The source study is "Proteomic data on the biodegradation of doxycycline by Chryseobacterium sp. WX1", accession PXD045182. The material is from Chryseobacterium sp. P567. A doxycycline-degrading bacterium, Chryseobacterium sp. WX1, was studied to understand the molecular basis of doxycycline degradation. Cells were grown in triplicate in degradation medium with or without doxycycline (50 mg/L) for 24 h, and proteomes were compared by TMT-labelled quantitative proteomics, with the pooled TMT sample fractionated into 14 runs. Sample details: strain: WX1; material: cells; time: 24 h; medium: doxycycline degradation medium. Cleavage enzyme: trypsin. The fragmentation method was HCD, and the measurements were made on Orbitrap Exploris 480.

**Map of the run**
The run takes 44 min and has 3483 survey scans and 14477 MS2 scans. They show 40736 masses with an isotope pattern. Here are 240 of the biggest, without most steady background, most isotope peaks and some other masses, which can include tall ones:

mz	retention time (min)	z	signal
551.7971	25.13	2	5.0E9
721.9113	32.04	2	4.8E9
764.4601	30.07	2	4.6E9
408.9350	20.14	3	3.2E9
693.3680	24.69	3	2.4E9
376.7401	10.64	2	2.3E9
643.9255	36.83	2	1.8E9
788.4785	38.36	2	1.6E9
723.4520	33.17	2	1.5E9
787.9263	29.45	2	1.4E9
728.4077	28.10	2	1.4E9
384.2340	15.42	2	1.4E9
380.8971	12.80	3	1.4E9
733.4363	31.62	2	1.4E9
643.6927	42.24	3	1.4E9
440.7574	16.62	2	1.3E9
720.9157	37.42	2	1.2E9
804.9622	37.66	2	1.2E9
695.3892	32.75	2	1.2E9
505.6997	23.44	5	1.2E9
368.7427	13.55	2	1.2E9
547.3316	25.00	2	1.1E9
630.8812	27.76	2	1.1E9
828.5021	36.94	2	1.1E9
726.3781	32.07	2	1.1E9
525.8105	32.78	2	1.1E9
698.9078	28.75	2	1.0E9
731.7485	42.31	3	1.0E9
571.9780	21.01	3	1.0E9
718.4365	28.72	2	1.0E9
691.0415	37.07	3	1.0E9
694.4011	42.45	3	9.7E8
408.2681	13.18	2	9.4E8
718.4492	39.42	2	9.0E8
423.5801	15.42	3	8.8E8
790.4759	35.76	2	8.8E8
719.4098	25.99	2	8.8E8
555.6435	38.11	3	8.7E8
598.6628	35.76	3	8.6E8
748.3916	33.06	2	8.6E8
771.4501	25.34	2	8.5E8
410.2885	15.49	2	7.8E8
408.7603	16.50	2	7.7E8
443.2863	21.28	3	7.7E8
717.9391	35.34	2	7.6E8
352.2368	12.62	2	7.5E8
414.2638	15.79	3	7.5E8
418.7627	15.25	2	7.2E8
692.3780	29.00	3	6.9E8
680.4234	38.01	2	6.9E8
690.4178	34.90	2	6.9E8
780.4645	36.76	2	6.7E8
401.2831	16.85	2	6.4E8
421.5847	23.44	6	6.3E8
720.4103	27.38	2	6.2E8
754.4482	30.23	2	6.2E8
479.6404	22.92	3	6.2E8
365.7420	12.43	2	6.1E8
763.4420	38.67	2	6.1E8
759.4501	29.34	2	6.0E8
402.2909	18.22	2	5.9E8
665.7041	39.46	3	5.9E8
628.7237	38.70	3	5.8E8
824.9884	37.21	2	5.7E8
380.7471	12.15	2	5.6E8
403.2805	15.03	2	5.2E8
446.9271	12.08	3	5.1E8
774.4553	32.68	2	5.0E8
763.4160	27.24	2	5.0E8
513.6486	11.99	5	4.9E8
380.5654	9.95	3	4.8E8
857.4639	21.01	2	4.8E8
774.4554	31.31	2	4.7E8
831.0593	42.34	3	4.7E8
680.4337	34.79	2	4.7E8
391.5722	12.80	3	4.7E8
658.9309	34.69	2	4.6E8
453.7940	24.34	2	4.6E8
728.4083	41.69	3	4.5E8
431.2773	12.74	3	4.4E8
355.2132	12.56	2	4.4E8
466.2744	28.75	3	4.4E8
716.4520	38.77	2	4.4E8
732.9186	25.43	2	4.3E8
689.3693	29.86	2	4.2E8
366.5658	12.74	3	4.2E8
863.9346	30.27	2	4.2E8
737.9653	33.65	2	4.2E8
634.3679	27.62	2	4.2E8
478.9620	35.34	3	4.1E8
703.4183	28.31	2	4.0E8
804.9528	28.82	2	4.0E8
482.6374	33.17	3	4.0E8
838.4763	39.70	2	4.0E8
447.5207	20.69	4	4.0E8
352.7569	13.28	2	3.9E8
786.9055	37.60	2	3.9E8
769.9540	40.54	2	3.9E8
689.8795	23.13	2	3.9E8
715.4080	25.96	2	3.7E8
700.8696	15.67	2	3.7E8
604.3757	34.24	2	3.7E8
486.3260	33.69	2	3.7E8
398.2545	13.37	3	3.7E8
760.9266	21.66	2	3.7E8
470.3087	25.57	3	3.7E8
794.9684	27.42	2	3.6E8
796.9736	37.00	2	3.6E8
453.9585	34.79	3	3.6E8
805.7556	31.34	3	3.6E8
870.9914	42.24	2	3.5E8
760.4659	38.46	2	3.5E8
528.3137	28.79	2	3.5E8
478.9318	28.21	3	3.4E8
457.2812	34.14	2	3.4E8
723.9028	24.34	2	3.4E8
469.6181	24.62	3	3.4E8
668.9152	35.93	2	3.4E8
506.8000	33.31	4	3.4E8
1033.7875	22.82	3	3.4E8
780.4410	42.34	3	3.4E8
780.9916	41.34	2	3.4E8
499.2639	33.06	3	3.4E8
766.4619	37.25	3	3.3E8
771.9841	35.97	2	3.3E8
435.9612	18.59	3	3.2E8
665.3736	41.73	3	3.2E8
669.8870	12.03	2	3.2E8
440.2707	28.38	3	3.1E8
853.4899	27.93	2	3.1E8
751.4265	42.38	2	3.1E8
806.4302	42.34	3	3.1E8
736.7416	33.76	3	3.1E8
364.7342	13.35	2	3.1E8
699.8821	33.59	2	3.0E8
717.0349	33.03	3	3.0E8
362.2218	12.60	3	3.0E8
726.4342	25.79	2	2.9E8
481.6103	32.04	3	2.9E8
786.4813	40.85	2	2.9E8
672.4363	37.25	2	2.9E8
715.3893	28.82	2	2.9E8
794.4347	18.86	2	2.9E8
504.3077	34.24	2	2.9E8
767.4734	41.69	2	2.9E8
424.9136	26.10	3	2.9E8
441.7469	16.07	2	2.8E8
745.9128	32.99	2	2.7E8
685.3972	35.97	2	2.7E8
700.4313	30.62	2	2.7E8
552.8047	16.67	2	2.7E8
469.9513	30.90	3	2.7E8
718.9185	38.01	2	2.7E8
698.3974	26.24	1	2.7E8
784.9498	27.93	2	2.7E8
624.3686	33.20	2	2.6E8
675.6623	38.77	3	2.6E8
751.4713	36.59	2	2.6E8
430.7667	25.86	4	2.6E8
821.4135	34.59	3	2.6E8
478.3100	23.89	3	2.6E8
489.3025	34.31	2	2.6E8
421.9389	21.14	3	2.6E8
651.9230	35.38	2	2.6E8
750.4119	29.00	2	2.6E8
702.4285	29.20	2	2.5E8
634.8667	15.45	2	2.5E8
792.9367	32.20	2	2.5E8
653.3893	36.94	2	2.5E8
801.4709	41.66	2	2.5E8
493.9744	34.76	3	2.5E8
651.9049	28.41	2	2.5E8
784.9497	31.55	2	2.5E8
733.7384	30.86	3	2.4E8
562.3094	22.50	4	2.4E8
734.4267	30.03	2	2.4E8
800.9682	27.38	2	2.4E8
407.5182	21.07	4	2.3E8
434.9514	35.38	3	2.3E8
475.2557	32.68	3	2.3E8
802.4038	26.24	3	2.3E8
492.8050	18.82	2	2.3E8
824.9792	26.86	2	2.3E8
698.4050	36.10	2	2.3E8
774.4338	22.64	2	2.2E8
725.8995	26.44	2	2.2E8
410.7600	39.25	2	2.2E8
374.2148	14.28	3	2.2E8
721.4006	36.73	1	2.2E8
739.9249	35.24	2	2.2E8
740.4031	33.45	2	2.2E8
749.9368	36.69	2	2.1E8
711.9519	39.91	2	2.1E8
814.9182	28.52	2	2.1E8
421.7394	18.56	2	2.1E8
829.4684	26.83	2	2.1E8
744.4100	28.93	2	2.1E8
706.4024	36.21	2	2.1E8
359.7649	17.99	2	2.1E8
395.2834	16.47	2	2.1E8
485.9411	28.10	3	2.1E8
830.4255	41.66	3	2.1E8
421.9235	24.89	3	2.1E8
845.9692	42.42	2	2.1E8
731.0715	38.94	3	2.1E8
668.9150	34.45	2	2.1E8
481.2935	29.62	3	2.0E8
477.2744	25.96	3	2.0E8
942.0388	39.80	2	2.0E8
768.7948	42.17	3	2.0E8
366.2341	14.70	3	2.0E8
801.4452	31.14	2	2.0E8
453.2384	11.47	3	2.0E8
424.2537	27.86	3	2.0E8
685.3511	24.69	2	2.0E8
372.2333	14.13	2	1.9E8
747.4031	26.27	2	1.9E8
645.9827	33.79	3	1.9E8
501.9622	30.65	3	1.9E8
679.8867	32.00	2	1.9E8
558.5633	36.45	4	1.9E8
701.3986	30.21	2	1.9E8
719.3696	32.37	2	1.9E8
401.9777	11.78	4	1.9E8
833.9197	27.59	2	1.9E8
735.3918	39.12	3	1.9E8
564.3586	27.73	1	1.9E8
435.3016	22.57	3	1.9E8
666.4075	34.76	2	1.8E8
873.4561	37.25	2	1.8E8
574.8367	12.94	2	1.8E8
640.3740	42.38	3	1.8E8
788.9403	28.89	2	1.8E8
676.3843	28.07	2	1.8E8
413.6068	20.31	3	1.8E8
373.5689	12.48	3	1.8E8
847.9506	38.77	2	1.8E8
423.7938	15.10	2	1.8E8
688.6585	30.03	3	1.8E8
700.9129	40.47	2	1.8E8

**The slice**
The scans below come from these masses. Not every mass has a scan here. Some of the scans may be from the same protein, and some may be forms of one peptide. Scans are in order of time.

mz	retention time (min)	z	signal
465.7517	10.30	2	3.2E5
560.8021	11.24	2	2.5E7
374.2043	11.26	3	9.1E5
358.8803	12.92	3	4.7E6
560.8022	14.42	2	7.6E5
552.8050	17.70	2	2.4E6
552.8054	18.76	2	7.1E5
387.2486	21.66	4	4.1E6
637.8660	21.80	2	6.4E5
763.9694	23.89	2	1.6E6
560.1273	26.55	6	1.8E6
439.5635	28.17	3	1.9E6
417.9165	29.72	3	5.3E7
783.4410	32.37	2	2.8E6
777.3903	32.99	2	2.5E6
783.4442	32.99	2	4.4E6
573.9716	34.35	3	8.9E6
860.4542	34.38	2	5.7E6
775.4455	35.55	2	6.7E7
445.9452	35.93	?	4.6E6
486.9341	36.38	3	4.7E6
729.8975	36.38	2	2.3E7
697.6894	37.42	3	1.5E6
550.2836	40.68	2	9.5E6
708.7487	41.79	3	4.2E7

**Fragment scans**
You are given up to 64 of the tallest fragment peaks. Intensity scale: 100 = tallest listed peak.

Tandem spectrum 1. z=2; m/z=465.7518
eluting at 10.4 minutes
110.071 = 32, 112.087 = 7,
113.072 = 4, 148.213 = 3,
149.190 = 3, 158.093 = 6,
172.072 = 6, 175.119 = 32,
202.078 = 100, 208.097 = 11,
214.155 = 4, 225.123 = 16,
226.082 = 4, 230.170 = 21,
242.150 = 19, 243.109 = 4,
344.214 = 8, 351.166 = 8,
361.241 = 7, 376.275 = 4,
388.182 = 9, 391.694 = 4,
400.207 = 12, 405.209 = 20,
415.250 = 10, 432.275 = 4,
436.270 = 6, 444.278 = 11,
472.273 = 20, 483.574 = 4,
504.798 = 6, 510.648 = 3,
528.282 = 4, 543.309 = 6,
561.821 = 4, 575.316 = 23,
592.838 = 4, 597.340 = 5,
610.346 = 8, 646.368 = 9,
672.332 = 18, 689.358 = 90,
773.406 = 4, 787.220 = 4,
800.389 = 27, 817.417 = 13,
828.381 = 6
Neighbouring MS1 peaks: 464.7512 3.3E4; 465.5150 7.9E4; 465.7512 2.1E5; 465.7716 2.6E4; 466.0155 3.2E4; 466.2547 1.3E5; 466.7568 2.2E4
Identified fragments: -
Peptide call: not identified

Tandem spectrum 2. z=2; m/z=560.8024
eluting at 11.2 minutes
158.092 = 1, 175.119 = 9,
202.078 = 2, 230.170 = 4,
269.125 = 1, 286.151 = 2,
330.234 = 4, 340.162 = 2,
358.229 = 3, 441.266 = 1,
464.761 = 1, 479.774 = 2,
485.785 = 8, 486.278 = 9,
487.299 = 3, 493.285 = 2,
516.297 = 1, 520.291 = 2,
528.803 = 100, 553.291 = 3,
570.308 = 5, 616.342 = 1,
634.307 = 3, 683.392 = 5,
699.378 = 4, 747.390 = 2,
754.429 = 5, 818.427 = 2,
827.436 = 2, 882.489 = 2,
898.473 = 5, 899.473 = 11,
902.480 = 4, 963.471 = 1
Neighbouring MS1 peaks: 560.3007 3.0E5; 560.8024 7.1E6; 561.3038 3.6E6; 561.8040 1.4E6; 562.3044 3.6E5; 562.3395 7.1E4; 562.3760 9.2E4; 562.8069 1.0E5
Identified fragments: y1-NH3 (158.092); y1 (175.119); intact tag (230.170); y2-NH3 (286.151); a1 (330.234); b1 (358.229); b2-CH4SO (441.266); y4 (487.299); prec-CH4SO(2+) (528.803); b3-CH4SO (570.308); y5 (616.342); b3 (634.307); b4-CH4SO (683.392); y6-CH4SO (699.378); b4 (747.390); b5-CH4SO (754.429); b5 (818.427); b6-CH4SO (882.489)
Peptide call: [TMT6plex]-QM[Oxidation]EIAQR (strong, 90%)
Protein: Zinc ribbon domain (EU348_08440, A0A411DLF6, Chryseobacterium indologenes)

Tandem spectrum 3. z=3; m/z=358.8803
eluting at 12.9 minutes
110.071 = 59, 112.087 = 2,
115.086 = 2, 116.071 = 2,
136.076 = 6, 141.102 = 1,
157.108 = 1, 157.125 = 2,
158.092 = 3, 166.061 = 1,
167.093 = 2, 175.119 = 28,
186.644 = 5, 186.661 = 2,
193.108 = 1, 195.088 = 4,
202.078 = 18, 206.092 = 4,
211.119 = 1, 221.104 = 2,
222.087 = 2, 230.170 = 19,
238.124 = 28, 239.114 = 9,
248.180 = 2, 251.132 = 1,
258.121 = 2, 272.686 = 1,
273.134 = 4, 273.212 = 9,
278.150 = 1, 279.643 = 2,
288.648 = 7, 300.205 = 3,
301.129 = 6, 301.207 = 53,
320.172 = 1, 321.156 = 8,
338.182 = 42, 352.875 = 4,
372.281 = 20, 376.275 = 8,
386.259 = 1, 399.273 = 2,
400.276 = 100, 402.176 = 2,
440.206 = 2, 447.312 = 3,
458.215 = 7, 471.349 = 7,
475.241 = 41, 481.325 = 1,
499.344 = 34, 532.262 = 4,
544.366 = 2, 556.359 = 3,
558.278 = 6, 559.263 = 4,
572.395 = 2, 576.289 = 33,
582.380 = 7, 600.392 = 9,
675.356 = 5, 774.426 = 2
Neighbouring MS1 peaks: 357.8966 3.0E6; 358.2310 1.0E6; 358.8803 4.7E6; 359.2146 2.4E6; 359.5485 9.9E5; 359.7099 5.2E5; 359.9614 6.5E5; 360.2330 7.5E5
Identified fragments: H immonium (110.071); R-NH3 immonium (112.087); Y immonium (136.076); y1-H2O (157.108); y1-NH3 (158.092); y1 (175.119); TH-CO internal (211.119); TH-H2O internal (221.104); intact tag (230.170); y3(2+) (238.124); TH internal (239.114); HY-CO internal (273.134); a1 (273.212); y4-H2O(2+) (279.643); y4(2+) (288.648); HY internal (301.129); b1 (301.207); y2-H2O (320.172); y2-NH3 (321.156); y2 (338.182); prec-H2O(3+) (352.875); a2 (372.281); b2 (400.276); THY internal (402.176); y3-NH3 (458.215); a3 (471.349); y3 (475.241); b3 (499.344); y4-H2O (558.278); y4-NH3 (559.263); a4 (572.395); y4 (576.289); b4-H2O (582.380); b4 (600.392); y5 (675.356); y6 (774.426)
Peptide call: [TMT6plex]-AVVTHYR (very strong, 99%)
Protein: Proline--tRNA ligase (proS, A0A1Z3VYB5, Chryseobacterium indologenes)

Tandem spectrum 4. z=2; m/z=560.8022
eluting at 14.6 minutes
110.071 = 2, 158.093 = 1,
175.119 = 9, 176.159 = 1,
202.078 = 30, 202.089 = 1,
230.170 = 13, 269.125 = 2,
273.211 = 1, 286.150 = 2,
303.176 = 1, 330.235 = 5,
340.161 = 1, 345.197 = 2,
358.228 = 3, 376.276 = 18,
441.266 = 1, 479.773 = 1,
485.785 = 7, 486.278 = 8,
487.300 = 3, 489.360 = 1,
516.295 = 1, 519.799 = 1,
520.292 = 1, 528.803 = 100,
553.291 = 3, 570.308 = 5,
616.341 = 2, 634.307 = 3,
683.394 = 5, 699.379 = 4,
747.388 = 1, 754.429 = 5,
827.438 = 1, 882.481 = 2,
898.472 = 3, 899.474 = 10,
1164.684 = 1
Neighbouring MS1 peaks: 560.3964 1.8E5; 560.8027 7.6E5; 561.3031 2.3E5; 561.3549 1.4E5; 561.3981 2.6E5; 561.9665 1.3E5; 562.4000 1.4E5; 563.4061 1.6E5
Same precursor as scan 2, but 3 min later. The peaks in common include scan 2's b1, b3, b4, y1, y4 and y5.
Identified fragments: y1-NH3 (158.093); y1 (175.119); intact tag (230.170); y2-NH3 (286.150); y2 (303.176); a1 (330.235); b1 (358.228); b2-CH4SO (441.266); y4 (487.300); prec-CH4SO(2+) (528.803); b3-CH4SO (570.308); y5 (616.341); b3 (634.307); b4-CH4SO (683.394); y6-CH4SO (699.379); b4 (747.388); b5-CH4SO (754.429); b6-CH4SO (882.481)
Peptide call: [TMT6plex]-QM[Oxidation]EIAQR (strong, 90%)
Protein: Zinc ribbon domain (EU348_08440, A0A411DLF6, Chryseobacterium indologenes)

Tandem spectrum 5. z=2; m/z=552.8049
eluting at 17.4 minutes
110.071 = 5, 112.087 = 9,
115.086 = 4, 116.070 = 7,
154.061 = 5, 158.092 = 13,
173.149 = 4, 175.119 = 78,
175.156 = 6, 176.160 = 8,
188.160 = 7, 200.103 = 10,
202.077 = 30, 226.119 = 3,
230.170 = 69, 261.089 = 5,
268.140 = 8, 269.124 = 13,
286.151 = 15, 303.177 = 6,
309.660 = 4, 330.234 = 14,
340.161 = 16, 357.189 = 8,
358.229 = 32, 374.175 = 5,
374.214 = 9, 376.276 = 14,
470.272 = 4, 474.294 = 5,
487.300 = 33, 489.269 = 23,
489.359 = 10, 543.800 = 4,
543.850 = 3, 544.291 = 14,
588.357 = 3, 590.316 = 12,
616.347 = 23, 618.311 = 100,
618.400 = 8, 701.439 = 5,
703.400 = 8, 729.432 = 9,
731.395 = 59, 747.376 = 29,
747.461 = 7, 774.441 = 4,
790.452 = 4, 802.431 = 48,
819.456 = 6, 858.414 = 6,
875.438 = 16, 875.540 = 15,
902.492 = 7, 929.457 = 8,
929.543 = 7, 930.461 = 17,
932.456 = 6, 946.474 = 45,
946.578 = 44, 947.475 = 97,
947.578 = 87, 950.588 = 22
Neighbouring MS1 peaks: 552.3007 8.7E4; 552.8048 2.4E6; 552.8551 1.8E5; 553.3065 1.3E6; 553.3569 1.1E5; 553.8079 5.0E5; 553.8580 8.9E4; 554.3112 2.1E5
Compared with scan 4, the neutral mass is about 15.99 Da lighter. Shared peaks include that scan's b1, y1, y2 and y4. Shifted by that mass: that scan's b3 to 618.311, b4 to 731.395.
Identified fragments: R-NH3 immonium (112.087); y1-NH3 (158.092); y1 (175.119); AQ internal (200.103); intact tag (230.170); ME internal (261.089); y2-NH3 (286.151); y2 (303.177); a1 (330.234); y3-NH3 (357.189); b1 (358.229); MEI internal (374.175); y3 (374.214); y4-NH3 (470.272); y4 (487.300); b2 (489.269); prec-H2O(2+) (543.800); prec-NH3(2+) (544.291); a3 (590.316); b3 (618.311); a4 (703.400); b4 (731.395); y6 (747.376); a5 (774.441); b5 (802.431)
Peptide call: [TMT6plex]-QMEIAQR (very strong, 99%)
Protein: Zinc ribbon domain (EU348_08440, A0A411DLF6, Chryseobacterium indologenes)

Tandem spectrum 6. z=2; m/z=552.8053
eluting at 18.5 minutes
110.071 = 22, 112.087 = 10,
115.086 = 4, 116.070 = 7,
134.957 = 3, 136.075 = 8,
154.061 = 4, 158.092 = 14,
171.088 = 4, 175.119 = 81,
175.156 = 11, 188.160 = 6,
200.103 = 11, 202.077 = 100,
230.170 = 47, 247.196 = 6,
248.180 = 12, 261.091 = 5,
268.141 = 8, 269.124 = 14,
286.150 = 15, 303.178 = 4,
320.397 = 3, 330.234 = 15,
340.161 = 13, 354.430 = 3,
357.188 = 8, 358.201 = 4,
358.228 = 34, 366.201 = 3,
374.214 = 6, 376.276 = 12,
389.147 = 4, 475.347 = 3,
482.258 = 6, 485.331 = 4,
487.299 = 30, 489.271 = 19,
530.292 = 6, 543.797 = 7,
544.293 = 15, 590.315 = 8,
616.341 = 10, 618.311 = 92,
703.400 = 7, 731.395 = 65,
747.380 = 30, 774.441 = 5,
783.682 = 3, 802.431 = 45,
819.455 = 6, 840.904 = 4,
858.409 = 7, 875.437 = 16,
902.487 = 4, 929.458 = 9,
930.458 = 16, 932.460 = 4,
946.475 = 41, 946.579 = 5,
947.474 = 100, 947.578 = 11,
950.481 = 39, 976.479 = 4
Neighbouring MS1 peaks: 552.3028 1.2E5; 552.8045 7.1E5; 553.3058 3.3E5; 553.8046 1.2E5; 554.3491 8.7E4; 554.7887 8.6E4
Same precursor as scan 5. Recurring here: scan 5's b3, b4, b5, y1, y2, y3, y4 and y6.
Identified fragments: R-NH3 immonium (112.087); y1-NH3 (158.092); y1 (175.119); AQ internal (200.103); intact tag (230.170); ME internal (261.091); y2-NH3 (286.150); y2 (303.178); a1 (330.234); y3-NH3 (357.188); b1 (358.228); y3 (374.214); y4 (487.299); b2 (489.271); prec-H2O(2+) (543.797); prec-NH3(2+) (544.293); a3 (590.315); y5 (616.341); b3 (618.311); a4 (703.400); b4 (731.395); y6 (747.380); a5 (774.441); b5 (802.431)
Peptide call: [TMT6plex]-QMEIAQR (very strong, 99%)
Protein: Zinc ribbon domain (EU348_08440, A0A411DLF6, Chryseobacterium indologenes)

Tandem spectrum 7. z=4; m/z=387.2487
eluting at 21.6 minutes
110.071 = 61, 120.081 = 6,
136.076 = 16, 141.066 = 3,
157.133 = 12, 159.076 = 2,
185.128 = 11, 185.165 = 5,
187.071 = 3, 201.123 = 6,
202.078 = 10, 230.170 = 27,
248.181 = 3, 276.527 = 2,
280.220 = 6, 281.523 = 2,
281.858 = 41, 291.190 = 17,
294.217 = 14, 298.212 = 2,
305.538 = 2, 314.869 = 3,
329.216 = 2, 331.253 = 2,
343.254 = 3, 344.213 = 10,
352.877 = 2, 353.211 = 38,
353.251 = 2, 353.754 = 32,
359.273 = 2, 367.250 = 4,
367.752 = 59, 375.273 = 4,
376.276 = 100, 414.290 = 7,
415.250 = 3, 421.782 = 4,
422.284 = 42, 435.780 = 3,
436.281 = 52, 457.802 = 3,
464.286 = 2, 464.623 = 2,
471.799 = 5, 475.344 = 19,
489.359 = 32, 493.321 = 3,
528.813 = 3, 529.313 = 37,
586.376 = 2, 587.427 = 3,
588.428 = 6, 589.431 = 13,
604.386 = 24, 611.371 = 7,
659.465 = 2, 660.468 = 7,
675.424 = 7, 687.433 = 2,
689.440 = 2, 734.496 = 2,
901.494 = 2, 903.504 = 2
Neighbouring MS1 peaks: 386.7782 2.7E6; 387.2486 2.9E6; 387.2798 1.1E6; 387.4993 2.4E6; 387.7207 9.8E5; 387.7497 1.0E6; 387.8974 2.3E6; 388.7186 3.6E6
Identified fragments: H immonium (110.071); F immonium (120.081); AD-CO internal (159.076); AD internal (187.071); intact tag (230.170); b3(3+) (291.190); b1(2+) (294.217); b4(3+) (314.869); b5(3+) (353.211); b2(2+) (367.752); y1 (376.276); b3(2+) (436.281); b4(2+) (471.799); y2 (489.359); b5(2+) (529.313); y3-H2O (586.376); b1 (587.427); y3 (604.386); y4 (675.424); b2 (734.496)
Peptide call: [TMT6plex]-K[TMT6plex]FHADIK[TMT6plex] (very strong, 99%)
Protein: Zinc ribbon domain (EU348_08440, A0A411DLF6, Chryseobacterium indologenes)

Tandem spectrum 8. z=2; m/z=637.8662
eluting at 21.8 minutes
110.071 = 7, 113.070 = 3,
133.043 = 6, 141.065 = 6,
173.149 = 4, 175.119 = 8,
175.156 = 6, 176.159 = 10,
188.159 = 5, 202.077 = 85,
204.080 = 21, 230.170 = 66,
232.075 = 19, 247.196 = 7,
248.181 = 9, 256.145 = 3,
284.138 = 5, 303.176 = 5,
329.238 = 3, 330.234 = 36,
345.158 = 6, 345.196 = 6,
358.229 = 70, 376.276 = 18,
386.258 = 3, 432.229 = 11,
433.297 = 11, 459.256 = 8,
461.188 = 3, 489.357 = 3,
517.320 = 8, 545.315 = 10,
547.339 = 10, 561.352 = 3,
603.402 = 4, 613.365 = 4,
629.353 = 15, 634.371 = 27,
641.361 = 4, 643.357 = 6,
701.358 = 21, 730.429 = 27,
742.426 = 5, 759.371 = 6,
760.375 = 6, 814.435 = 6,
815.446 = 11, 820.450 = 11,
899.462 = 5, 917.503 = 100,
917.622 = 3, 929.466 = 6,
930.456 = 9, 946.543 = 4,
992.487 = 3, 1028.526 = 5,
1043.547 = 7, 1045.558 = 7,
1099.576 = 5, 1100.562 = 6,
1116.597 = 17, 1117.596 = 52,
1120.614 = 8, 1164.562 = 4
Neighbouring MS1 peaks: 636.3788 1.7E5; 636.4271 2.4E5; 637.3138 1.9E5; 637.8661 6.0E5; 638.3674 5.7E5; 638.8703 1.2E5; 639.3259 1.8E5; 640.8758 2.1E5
Identified fragments: intact tag (230.170); a1 (330.234); b1 (358.229); y1 (376.276); y2 (433.297); y6(2+) (459.256); y3 (547.339); a3 (613.365); prec-NH3(2+) (629.353); y4 (634.371); b3 (641.361); y5 (820.450); b6 (899.462); y6 (917.503)
Peptide call: [TMT6plex]-QPWSNGK[TMT6plex] (very strong, 99%)
Protein: CocE/NonD family hydrolase (EG352_05775, A0AAD0YUC7, Chryseobacterium indologenes)

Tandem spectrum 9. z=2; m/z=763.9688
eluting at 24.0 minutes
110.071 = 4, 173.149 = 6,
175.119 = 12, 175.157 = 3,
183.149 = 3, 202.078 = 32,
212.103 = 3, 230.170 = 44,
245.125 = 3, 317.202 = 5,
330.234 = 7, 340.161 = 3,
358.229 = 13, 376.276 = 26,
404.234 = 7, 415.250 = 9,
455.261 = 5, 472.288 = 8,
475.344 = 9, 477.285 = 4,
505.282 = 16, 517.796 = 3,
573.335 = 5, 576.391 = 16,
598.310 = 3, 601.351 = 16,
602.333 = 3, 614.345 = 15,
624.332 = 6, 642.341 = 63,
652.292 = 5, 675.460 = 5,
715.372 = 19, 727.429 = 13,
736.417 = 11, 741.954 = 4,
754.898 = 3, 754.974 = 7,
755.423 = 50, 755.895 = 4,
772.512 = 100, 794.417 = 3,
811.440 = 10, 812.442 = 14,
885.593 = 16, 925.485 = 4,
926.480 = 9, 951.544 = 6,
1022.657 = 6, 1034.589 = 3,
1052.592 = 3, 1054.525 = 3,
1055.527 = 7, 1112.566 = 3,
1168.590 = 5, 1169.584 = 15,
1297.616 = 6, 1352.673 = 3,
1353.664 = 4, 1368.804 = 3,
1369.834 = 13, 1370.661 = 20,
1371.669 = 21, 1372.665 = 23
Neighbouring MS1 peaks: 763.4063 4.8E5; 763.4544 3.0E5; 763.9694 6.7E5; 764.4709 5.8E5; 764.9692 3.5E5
Identified fragments: H immonium (110.071); intact tag (230.170); b1 (317.202); y1 (376.276); b2 (404.234); y2 (475.344); a3 (477.285); b3 (505.282); b8-H2O(2+) (517.796); y3 (576.391); a4 (614.345); b4-H2O (624.332); b4 (642.341); y4 (675.460); a5 (727.429); b5 (755.423); y5 (772.512); y6 (885.593); b7 (951.544); y7 (1022.657); b8-H2O (1034.589); b8 (1052.592)
Peptide call: [TMT6plex]-SSTHLPVTVK[TMT6plex] (very strong, 99%)
Protein: tRNA-dihydrouridine synthase (dusB, A0AAD0Z0H3, Chryseobacterium indologenes)

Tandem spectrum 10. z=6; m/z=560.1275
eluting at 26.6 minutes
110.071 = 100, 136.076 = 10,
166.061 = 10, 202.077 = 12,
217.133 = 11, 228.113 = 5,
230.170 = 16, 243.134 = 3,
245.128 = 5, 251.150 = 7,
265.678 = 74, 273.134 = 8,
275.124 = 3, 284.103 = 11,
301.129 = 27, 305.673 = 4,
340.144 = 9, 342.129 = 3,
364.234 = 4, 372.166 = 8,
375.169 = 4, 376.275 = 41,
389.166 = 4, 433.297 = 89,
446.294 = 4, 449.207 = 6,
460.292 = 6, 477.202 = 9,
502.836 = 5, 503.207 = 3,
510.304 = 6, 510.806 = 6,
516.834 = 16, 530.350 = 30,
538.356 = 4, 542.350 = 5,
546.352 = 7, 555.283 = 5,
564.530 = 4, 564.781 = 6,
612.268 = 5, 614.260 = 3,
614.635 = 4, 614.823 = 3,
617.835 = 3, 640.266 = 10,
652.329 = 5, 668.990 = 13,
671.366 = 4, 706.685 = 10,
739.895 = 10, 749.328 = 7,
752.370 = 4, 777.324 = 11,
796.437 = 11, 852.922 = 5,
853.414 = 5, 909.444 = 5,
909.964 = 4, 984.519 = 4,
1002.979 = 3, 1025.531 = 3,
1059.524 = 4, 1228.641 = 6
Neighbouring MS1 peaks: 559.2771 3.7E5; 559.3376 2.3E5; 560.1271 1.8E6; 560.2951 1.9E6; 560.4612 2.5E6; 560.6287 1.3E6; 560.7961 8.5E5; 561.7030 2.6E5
Identified fragments: H immonium (110.071); Y immonium (136.076); PF-CO internal (217.133); intact tag (230.170); LE internal (243.134); PF internal (245.128); IH internal (251.150); y3(2+) (265.678); a2 (273.134); HH internal (275.124); b2 (301.129); HAM internal (340.144); PED internal (342.129); IHL internal (364.234); b3 (372.166); y1 (376.275); b6(2+) (389.166); y2 (433.297); HAMH internal (477.202); b4 (503.207); y3 (530.350); SPK[TMT6plex] internal (542.350); b12(3+) (555.283); a5 (612.268); b5 (640.266); b15(3+) (668.990); b16(3+) (706.685); a6 (749.328); b17(3+) (752.370); b6 (777.324); PK[TMT6plex]PED internal (796.437); b15(2+) (1002.979); b16(2+) (1059.524)
Peptide call: YHAMHHPFTSPK[TMT6plex]PEDIHLLETDPGK[TMT6plex] (moderate, 65%) / YHAMHHPFTSPK[TMT6plex]PEDIHLIETDPGK[TMT6plex] (very weak, 30%)
Protein: Aspartate--tRNA ligase (aspS, A0A411DI37, Chryseobacterium indologenes)

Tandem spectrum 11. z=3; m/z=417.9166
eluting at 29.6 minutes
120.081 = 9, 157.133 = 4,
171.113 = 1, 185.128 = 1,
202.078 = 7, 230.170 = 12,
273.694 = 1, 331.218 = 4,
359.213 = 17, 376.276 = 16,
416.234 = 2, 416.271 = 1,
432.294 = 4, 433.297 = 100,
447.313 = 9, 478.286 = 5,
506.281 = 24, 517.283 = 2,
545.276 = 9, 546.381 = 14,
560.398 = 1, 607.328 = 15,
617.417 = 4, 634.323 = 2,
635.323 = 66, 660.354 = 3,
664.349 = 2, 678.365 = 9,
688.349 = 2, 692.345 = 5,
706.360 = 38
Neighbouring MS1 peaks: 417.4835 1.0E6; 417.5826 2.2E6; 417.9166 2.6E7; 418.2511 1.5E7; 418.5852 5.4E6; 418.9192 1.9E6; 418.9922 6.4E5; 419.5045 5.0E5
Identified fragments: F immonium (120.081); AL-CO internal (157.133); LG internal (171.113); AL internal (185.128); intact tag (230.170); y3(2+) (273.694); a1 (331.218); b1 (359.213); y1 (376.276); y2-NH3 (416.271); y2 (433.297); a2 (478.286); b2 (506.281); y3 (546.381); a3 (607.328); y4 (617.417); b3 (635.323); a4 (678.365); b4-H2O (688.349); b4 (706.360)
Peptide call: [TMT6plex]-EFEALGK[TMT6plex] (very strong, 99%)
Protein: Zinc ribbon domain (EU348_08440, A0A411DLF6, Chryseobacterium indologenes)

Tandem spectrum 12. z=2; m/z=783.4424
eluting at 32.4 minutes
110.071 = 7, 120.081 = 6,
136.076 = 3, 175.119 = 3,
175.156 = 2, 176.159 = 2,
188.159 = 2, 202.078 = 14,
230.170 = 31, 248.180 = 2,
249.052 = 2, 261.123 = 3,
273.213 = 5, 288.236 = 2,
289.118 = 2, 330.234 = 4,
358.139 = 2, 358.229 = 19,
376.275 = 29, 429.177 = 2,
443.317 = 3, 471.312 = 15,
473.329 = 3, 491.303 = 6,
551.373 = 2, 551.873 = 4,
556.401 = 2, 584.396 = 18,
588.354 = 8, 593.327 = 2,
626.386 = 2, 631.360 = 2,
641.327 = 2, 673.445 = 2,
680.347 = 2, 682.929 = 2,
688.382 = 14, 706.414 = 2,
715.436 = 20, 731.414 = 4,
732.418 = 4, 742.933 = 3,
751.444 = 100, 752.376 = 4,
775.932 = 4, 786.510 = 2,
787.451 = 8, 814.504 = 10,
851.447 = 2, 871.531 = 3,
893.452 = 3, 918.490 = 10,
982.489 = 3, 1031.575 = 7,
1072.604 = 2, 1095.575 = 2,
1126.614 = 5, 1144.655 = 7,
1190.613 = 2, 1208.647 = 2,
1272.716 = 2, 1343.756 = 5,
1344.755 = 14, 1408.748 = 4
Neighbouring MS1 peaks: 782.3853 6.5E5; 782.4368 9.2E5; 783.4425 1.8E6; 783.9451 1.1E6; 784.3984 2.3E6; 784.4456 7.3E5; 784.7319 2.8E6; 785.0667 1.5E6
Identified fragments: intact tag (230.170); a1 (330.234); b1 (358.229); y1 (376.275); a2 (443.317); b2 (471.312); y2 (491.303); a3 (556.401); b3 (584.396); y4-CH4SO (631.360); y5-CH4SO (688.382); b4 (715.436); prec-CH4SO(2+) (751.444); y5 (752.376); a5 (786.510); y6-CH4SO (787.451); b5 (814.504); y6 (851.447); b6 (871.531); y7-CH4SO (918.490); y7 (982.489); y8-CH4SO (1031.575); y8 (1095.575); b9-CH4SO (1126.614); y9-CH4SO (1144.655); b9 (1190.613); y9 (1208.647)
Peptide call: [TMT6plex]-QLLMVGGM[Oxidation]DK[TMT6plex] (very strong, 99%)
Protein: Aspartate--tRNA ligase (aspS, A0A411DI37, Chryseobacterium indologenes)

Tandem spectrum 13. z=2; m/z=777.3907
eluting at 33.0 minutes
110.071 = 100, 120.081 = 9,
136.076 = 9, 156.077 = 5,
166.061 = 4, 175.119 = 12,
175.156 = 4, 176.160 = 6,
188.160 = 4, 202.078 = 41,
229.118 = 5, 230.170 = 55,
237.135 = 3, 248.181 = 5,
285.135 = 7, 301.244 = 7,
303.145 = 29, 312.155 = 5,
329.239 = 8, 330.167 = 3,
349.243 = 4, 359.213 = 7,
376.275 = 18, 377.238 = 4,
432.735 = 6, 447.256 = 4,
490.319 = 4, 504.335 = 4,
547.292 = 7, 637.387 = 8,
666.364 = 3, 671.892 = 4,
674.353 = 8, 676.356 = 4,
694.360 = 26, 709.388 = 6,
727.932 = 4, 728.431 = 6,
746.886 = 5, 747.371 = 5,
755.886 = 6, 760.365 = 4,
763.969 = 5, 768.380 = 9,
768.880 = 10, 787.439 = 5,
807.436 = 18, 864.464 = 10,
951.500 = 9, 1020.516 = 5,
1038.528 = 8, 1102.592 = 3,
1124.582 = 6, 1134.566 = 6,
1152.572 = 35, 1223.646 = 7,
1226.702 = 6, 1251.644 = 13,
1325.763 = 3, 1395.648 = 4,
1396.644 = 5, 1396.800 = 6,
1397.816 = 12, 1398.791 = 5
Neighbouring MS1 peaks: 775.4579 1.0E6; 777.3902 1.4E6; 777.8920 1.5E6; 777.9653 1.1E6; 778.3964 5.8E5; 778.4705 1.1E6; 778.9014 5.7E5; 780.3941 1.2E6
Identified fragments: H immonium (110.071); F immonium (120.081); intact tag (230.170); VH internal (237.135); y2-H2O (285.135); y2 (303.145); b1 (359.213); b3 (547.292); a4 (666.364); b4-H2O (676.356); b4 (694.360); prec-H2O(2+) (768.380); prec-NH3(2+) (768.880); b5 (807.436); b6 (864.464); b7 (951.500); b8-H2O (1020.516); b8 (1038.528); a9 (1124.582); b9-H2O (1134.566); b9 (1152.572); a10 (1223.646); b10 (1251.644)
Peptide call: [TMT6plex]-ESTFIGSSNVHF (very strong, 99%)
Protein: Nicotinate phosphoribosyltransferase (pncB, A0A411DNK0, Chryseobacterium indologenes)

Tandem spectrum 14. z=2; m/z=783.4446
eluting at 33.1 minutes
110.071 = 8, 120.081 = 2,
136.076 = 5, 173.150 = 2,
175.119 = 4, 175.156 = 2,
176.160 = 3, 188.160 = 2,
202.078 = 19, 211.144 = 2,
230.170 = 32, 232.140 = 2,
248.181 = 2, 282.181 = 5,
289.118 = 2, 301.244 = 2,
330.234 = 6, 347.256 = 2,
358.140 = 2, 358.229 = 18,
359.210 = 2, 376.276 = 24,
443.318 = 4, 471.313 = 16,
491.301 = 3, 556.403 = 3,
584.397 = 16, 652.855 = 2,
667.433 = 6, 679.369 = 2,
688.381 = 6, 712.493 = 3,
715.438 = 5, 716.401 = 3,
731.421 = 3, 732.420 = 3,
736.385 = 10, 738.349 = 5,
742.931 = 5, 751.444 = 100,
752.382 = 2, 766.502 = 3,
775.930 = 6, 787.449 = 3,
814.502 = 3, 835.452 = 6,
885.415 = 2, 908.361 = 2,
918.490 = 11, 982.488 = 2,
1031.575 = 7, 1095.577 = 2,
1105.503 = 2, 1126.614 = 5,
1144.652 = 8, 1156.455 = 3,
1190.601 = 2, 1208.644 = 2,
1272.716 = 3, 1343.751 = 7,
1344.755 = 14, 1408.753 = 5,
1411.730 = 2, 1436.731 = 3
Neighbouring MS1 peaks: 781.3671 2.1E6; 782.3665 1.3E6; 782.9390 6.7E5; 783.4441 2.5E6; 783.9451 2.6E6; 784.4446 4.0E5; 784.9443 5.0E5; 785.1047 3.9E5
Same precursor as scan 12. A modification may sit on another residue here, which would move the fragments between the two sites. The peaks in common include scan 12's b2, b3, b9, y1, y2, y7, y8 and y9.
Identified fragments: intact tag (230.170); a1 (330.234); b1 (358.229); y1 (376.276); a2 (443.318); b2 (471.313); y2 (491.301); a3 (556.403); b3 (584.397); b4-CH4SO (667.433); y4 (679.369); y5 (736.385); prec-CH4SO(2+) (751.444); b5-CH4SO (766.502); y6 (835.452); y7-CH4SO (918.490); y7 (982.488); y8-CH4SO (1031.575); y8 (1095.577); b9-CH4SO (1126.614); y9-CH4SO (1144.652); b9 (1190.601); y9 (1208.644)
Peptide call: [TMT6plex]-QLLM[Oxidation]VGGMDK[TMT6plex] (strong, 85%) / [TMT6plex]-QLLMVGGM[Oxidation]DK[TMT6plex] (very weak, 15%)
Protein: Aspartate--tRNA ligase (aspS, A0A411DI37, Chryseobacterium indologenes)

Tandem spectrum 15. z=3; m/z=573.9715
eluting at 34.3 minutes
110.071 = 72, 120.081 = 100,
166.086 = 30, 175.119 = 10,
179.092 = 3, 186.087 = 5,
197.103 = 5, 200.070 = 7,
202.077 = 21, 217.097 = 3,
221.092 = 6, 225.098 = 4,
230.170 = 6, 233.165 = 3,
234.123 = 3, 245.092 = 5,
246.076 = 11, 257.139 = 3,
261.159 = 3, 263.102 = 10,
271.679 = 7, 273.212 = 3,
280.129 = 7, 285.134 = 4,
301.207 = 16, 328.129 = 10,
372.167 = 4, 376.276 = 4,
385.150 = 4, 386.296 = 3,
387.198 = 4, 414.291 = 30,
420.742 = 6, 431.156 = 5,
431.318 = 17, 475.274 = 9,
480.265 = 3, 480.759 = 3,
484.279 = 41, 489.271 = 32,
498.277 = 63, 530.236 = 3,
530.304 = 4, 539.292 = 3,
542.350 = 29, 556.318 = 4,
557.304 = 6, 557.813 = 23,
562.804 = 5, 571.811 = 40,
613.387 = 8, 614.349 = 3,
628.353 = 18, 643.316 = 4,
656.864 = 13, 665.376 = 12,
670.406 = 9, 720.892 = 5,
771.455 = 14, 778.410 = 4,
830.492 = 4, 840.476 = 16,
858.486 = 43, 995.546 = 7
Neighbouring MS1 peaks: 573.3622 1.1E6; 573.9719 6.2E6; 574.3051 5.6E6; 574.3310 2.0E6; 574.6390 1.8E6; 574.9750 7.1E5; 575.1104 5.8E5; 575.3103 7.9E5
Identified fragments: H immonium (110.071); F immonium (120.081); y1 (166.086); GQ internal (186.087); SH-CO internal (197.103); SH internal (225.098); intact tag (230.170); FL-CO internal (233.165); HF-CO internal (257.139); FL internal (261.159); y2-NH3 (263.102); a1 (273.212); y2 (280.129); HF internal (285.134); b1 (301.207); SHF internal (372.167); a2 (386.296); b2 (414.291); b8-H2O(2+) (489.271); b8(2+) (498.277); b3 (542.350); b9-H2O(2+) (562.804); b9(2+) (571.811); b4 (613.387); b10(2+) (628.353); b11(2+) (656.864); b5 (670.406); b12(2+) (720.892); b6 (771.455); a7 (830.492); b7-H2O (840.476); b7 (858.486); b8 (995.546)
Peptide call: [TMT6plex]-ALQAGTSHFLGQNF (very strong, 99%)
Protein: Proline--tRNA ligase (proS, A0A1Z3VYB5, Chryseobacterium indologenes)

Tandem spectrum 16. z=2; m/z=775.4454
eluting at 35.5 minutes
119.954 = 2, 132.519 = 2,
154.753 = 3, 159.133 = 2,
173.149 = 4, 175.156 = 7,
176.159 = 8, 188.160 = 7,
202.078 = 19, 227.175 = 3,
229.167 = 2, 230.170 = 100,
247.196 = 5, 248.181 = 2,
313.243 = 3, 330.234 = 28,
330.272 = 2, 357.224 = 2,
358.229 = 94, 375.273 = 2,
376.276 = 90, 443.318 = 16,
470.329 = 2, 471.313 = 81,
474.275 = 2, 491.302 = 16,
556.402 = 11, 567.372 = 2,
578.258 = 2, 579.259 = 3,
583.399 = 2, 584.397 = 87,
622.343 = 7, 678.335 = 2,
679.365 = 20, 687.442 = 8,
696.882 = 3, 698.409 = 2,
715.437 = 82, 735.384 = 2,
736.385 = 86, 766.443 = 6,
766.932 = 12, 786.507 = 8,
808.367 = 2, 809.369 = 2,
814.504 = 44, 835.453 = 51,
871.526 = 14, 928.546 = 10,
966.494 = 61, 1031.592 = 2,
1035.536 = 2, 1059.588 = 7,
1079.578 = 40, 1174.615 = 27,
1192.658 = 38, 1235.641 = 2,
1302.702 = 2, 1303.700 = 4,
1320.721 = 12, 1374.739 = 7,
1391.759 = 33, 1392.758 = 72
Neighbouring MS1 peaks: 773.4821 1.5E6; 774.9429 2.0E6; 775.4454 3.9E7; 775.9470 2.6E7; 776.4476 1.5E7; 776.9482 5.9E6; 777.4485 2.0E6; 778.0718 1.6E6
Relative to scan 12, the neutral mass is about 15.99 Da lighter. Shared peaks include scan 12's b1, b2, b3, b4, b5, b6, y1 and y2. Moved by the same mass: that scan's b9 to 1174.615, y5 to 736.385, y6 to 835.453, y7 to 966.494, y8 to 1079.578.
Identified fragments: LL internal (227.175); intact tag (230.170); a1 (330.234); b1 (358.229); y1 (376.276); a2 (443.318); b2 (471.313); y2-NH3 (474.275); y2 (491.302); a3 (556.402); b3-NH3 (567.372); b3 (584.397); y3 (622.343); y4 (679.365); a4 (687.442); b4-NH3 (698.409); b4 (715.437); y5 (736.385); prec-H2O(2+) (766.443); prec-NH3(2+) (766.932); a5 (786.507); b5 (814.504); y6 (835.453); b6 (871.526); b7 (928.546); y7 (966.494); a8 (1031.592); b8 (1059.588); y8 (1079.578); b9 (1174.615); y9 (1192.658)
Peptide call: [TMT6plex]-QLLMVGGMDK[TMT6plex] (very strong, 99%)
Protein: Aspartate--tRNA ligase (aspS, A0A411DI37, Chryseobacterium indologenes)

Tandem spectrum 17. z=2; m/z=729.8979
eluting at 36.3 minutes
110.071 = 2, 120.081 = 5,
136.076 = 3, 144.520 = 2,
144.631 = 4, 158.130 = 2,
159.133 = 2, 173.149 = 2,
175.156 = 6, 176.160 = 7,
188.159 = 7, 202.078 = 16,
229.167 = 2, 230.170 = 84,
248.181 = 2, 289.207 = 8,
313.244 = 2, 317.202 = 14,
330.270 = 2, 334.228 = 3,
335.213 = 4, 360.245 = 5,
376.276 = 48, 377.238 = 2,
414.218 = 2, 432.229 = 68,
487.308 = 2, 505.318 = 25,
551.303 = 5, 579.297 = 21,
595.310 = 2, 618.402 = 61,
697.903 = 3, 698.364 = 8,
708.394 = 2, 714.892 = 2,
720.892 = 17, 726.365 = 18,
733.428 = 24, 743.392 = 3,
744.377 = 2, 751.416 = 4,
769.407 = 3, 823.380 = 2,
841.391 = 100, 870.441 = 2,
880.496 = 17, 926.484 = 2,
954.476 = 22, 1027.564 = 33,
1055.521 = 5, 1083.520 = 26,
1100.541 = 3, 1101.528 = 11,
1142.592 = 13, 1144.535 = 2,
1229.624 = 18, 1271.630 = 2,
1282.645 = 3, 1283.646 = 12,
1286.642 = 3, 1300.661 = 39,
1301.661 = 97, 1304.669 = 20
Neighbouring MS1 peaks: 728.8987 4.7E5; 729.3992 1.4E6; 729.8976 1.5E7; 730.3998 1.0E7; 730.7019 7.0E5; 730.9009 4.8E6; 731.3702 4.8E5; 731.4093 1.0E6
Identified fragments: F immonium (120.081); intact tag (230.170); a1 (289.207); b1 (317.202); y1 (376.276); b2-H2O (414.218); b2 (432.229); y2-H2O (487.308); y2 (505.318); a3 (551.303); b3 (579.297); y3 (618.402); prec-H2O(2+) (720.892); b4 (726.365); y4 (733.428); b5-H2O (823.380); b5 (841.391); y5 (880.496); a6 (926.484); b6 (954.476); y6 (1027.564); a7 (1055.521); b7 (1083.520); y7 (1142.592)
Peptide call: [TMT6plex]-SDFFDIEK[TMT6plex] (very strong, 99%)
Protein: Uncharacterized protein (EG352_22290, A0A1Z3VXX8, Chryseobacterium indologenes)

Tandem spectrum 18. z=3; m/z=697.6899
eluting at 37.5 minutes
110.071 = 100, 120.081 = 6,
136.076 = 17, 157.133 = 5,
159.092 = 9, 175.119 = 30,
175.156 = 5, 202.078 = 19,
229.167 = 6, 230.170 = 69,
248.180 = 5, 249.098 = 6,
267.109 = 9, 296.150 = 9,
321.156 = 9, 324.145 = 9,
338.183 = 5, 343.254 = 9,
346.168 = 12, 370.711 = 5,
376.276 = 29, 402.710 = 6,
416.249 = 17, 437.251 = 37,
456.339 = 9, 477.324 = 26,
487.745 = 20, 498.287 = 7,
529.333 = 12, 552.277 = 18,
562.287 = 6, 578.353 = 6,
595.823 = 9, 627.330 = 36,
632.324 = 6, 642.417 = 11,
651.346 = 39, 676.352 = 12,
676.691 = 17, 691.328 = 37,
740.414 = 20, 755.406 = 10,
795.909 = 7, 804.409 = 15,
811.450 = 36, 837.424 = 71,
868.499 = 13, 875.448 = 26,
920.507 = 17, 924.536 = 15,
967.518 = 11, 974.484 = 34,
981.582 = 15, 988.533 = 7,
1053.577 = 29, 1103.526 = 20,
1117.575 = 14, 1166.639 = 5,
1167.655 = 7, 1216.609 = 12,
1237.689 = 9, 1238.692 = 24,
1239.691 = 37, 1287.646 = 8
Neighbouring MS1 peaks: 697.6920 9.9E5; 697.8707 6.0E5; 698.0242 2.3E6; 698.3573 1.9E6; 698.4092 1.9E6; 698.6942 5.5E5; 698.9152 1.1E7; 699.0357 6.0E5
Identified fragments: H immonium (110.071); Y immonium (136.076); W immonium (159.092); y1 (175.119); intact tag (230.170); EH-H2O internal (249.098); EH internal (267.109); HW-CO internal (296.150); y2-NH3 (321.156); HW internal (324.145); y2 (338.183); y3 (437.251); y7(2+) (487.745); b3-CH4SO (498.287); y4 (552.277); b3 (562.287); b4-CH4SO (627.330); y5 (651.346); prec-CH4SO(3+) (676.352); prec-CH4SO(3+) iso1 (676.691); b4 (691.328); b5-CH4SO (740.414); b5 (804.409); b6-CH4SO (811.450); y6 (837.424); b6 (875.448); b7-CH4SO (924.536); y7 (974.484); b7 (988.533); b8-CH4SO (1053.577); y8 (1103.526); b8 (1117.575); y9 (1216.609); y10 (1287.646)
Peptide call: [TMT6plex]-M[Oxidation]ANELALEHWVDVYR (very strong, 99%)
Protein: Nicotinate phosphoribosyltransferase (pncB, A0A411DNK0, Chryseobacterium indologenes)

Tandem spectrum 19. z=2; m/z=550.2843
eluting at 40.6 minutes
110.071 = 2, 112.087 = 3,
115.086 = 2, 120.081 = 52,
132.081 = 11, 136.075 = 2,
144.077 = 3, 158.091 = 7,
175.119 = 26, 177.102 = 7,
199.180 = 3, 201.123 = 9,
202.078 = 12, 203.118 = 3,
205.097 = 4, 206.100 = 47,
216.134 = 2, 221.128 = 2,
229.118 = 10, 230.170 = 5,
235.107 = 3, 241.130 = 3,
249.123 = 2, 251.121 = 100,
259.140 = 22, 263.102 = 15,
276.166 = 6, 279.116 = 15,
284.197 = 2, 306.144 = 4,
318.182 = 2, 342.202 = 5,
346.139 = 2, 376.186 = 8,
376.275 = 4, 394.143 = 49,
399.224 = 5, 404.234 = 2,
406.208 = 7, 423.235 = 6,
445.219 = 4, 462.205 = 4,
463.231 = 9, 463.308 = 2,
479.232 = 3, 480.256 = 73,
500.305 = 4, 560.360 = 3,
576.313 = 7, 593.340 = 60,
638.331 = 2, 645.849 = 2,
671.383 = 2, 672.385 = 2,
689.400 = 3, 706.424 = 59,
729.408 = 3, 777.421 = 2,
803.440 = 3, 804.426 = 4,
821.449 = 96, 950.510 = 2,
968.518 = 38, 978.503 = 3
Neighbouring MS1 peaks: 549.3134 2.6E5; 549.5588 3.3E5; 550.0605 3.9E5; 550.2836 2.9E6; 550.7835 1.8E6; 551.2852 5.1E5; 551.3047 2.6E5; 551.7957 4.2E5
Identified fragments: R-NH3 immonium (112.087); F immonium (120.081); y1-NH3 (158.091); y1 (175.119); GF-CO internal (177.102); DL-CO internal (201.123); GF internal (205.097); FT-CO internal (221.128); DL internal (229.118); FD-CO internal (235.107); FT internal (249.123); a2 (251.121); y2-NH3 (259.140); FD internal (263.102); y2 (276.166); b2 (279.116); LLG internal (284.197); GFT internal (306.144); LGF internal (318.182); DLL internal (342.202); FDL internal (376.186); b3 (394.143); DLLG internal (399.224); y3-NH3 (406.208); y3 (423.235); y4-NH3 (463.231); y4 (480.256); y5-NH3 (576.313); y5 (593.340); y6-NH3 (689.400); y6 (706.424); y7-H2O (803.440); y7-NH3 (804.426); y7 (821.449); y8-H2O (950.510); y8 (968.518)
Peptide call: MFDLLGFTR (very strong, 99%)
Protein: Aspartate--tRNA ligase (aspS, A0A411DI37, Chryseobacterium indologenes)

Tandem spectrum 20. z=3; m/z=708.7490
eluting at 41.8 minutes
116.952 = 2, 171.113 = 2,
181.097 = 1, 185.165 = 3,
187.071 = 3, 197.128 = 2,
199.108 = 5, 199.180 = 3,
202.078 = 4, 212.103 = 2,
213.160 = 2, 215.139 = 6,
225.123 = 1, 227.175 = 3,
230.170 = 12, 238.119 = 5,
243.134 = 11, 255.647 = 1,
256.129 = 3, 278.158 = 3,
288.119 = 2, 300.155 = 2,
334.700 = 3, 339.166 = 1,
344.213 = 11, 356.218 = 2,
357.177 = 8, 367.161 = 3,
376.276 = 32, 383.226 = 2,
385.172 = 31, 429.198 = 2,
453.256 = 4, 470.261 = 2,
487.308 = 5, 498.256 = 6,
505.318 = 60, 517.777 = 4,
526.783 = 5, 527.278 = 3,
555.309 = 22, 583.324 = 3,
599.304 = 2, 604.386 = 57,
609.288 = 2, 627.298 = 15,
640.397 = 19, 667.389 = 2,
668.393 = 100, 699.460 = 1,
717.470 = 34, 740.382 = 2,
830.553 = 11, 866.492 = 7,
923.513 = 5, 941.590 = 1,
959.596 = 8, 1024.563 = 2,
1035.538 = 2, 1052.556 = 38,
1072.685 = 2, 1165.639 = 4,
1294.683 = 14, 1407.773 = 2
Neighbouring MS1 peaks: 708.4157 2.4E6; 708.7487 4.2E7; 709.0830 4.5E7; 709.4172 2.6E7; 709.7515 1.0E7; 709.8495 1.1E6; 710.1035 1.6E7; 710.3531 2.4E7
Identified fragments: PT-CO internal (171.113); PT-H2O internal (181.097); LV-CO internal (185.165); GE internal (187.071); PT internal (199.108); LL-CO internal (199.180); PN internal (212.103); LV internal (213.160); EI-CO internal (215.139); EI-H2O internal (225.123); LL internal (227.175); intact tag (230.170); PTG-H2O internal (238.119); EI internal (243.134); PTG internal (256.129); TGE internal (288.119); GEI internal (300.155); b1 (344.213); IEL internal (356.218); y1 (376.276); PTGE internal (385.172); GEIE internal (429.198); y2-H2O (487.308); PTGEI internal (498.256); y2 (505.318); b3 (555.309); y3 (604.386); PTGEIE internal (627.298); a4 (640.397); b4 (668.393); y4-H2O (699.460); y4 (717.470); y5 (830.553); b6 (866.492); b7 (923.513); y6-H2O (941.590); y6 (959.596); a8 (1024.563); b8-NH3 (1035.538); b8 (1052.556); y7 (1072.685); b9 (1165.639); b10 (1294.683); b11 (1407.773)
Peptide call: [TMT6plex]-NPNIPTGEIELLVEK[TMT6plex] (weak, 50%) / [TMT6plex]-NPNIPTGEIEILVEK[TMT6plex] (weak, 50%)
Protein: Aspartate--tRNA ligase (aspS, A0A411DI37, Chryseobacterium indologenes)

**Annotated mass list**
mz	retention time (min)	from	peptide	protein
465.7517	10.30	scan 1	unassigned	-
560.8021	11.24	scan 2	[TMT6plex]-QM[Oxidation]EIAQR	Zinc ribbon domain (A0A411DLF6)
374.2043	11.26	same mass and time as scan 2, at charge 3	[TMT6plex]-QM[Oxidation]EIAQR	Zinc ribbon domain (A0A411DLF6)
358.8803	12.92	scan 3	[TMT6plex]-AVVTHYR	proS
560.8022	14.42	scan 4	[TMT6plex]-QM[Oxidation]EIAQR	Zinc ribbon domain (A0A411DLF6)
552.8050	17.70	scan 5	[TMT6plex]-QMEIAQR	Zinc ribbon domain (A0A411DLF6)
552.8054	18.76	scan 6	[TMT6plex]-QMEIAQR	Zinc ribbon domain (A0A411DLF6)
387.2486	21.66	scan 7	[TMT6plex]-K[TMT6plex]FHADIK[TMT6plex]	Zinc ribbon domain (A0A411DLF6)
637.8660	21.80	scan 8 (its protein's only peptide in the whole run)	[TMT6plex]-QPWSNGK[TMT6plex]	CocE/NonD family hydrolase (A0AAD0YUC7) (rests on one peptide)
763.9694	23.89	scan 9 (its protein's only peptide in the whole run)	[TMT6plex]-SSTHLPVTVK[TMT6plex]	dusB (rests on one peptide)
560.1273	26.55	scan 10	YHAMHHPFTSPK[TMT6plex]PEDIHLLETDPGK[TMT6plex] (I or L uncertain)	aspS
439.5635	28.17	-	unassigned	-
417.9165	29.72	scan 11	[TMT6plex]-EFEALGK[TMT6plex]	Zinc ribbon domain (A0A411DLF6)
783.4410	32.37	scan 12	[TMT6plex]-QLLMVGGM[Oxidation]DK[TMT6plex]	aspS
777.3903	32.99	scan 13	[TMT6plex]-ESTFIGSSNVHF	pncB
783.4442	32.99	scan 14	[TMT6plex]-QLLM[Oxidation]VGGMDK[TMT6plex] (site uncertain)	aspS
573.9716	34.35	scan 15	[TMT6plex]-ALQAGTSHFLGQNF	proS
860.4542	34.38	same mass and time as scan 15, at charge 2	[TMT6plex]-ALQAGTSHFLGQNF	proS
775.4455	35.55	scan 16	[TMT6plex]-QLLMVGGMDK[TMT6plex]	aspS
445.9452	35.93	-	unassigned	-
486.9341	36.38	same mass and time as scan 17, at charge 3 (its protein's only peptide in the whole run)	[TMT6plex]-SDFFDIEK[TMT6plex]	Uncharacterized protein (A0A1Z3VXX8) (rests on one peptide)
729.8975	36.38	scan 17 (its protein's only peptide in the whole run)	[TMT6plex]-SDFFDIEK[TMT6plex]	Uncharacterized protein (A0A1Z3VXX8) (rests on one peptide)
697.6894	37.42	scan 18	[TMT6plex]-M[Oxidation]ANELALEHWVDVYR	pncB
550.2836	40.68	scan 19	MFDLLGFTR	aspS
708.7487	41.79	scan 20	[TMT6plex]-NPNIPTGEIELLVEK[TMT6plex] (I or L uncertain)	aspS

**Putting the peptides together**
- Scans 2, 4, 5, 6, 7 and 11: 3 peptides of Zinc ribbon domain (EU348_08440, A0A411DLF6, Chryseobacterium indologenes). These scans cover residues 56-62, 97-103 and 220-226 of its 258 residues.
- Scans 3 and 15: 2 peptides of Proline--tRNA ligase (proS, A0A1Z3VYB5, Chryseobacterium indologenes). These scans cover residues 89-95 and 235-248 of its 491 residues.
- Scans 10, 12, 14, 16, 19 and 20: 4 peptides of Aspartate--tRNA ligase (aspS, A0A411DI37, Chryseobacterium indologenes). These scans cover residues 85-99, 202-211, 441-465 and 496-504 of its 584 residues.
- Scans 13 and 18: 2 peptides of Nicotinate phosphoribosyltransferase (pncB, A0A411DNK0, Chryseobacterium indologenes). These scans cover residues 190-201 and 229-243 of its 392 residues.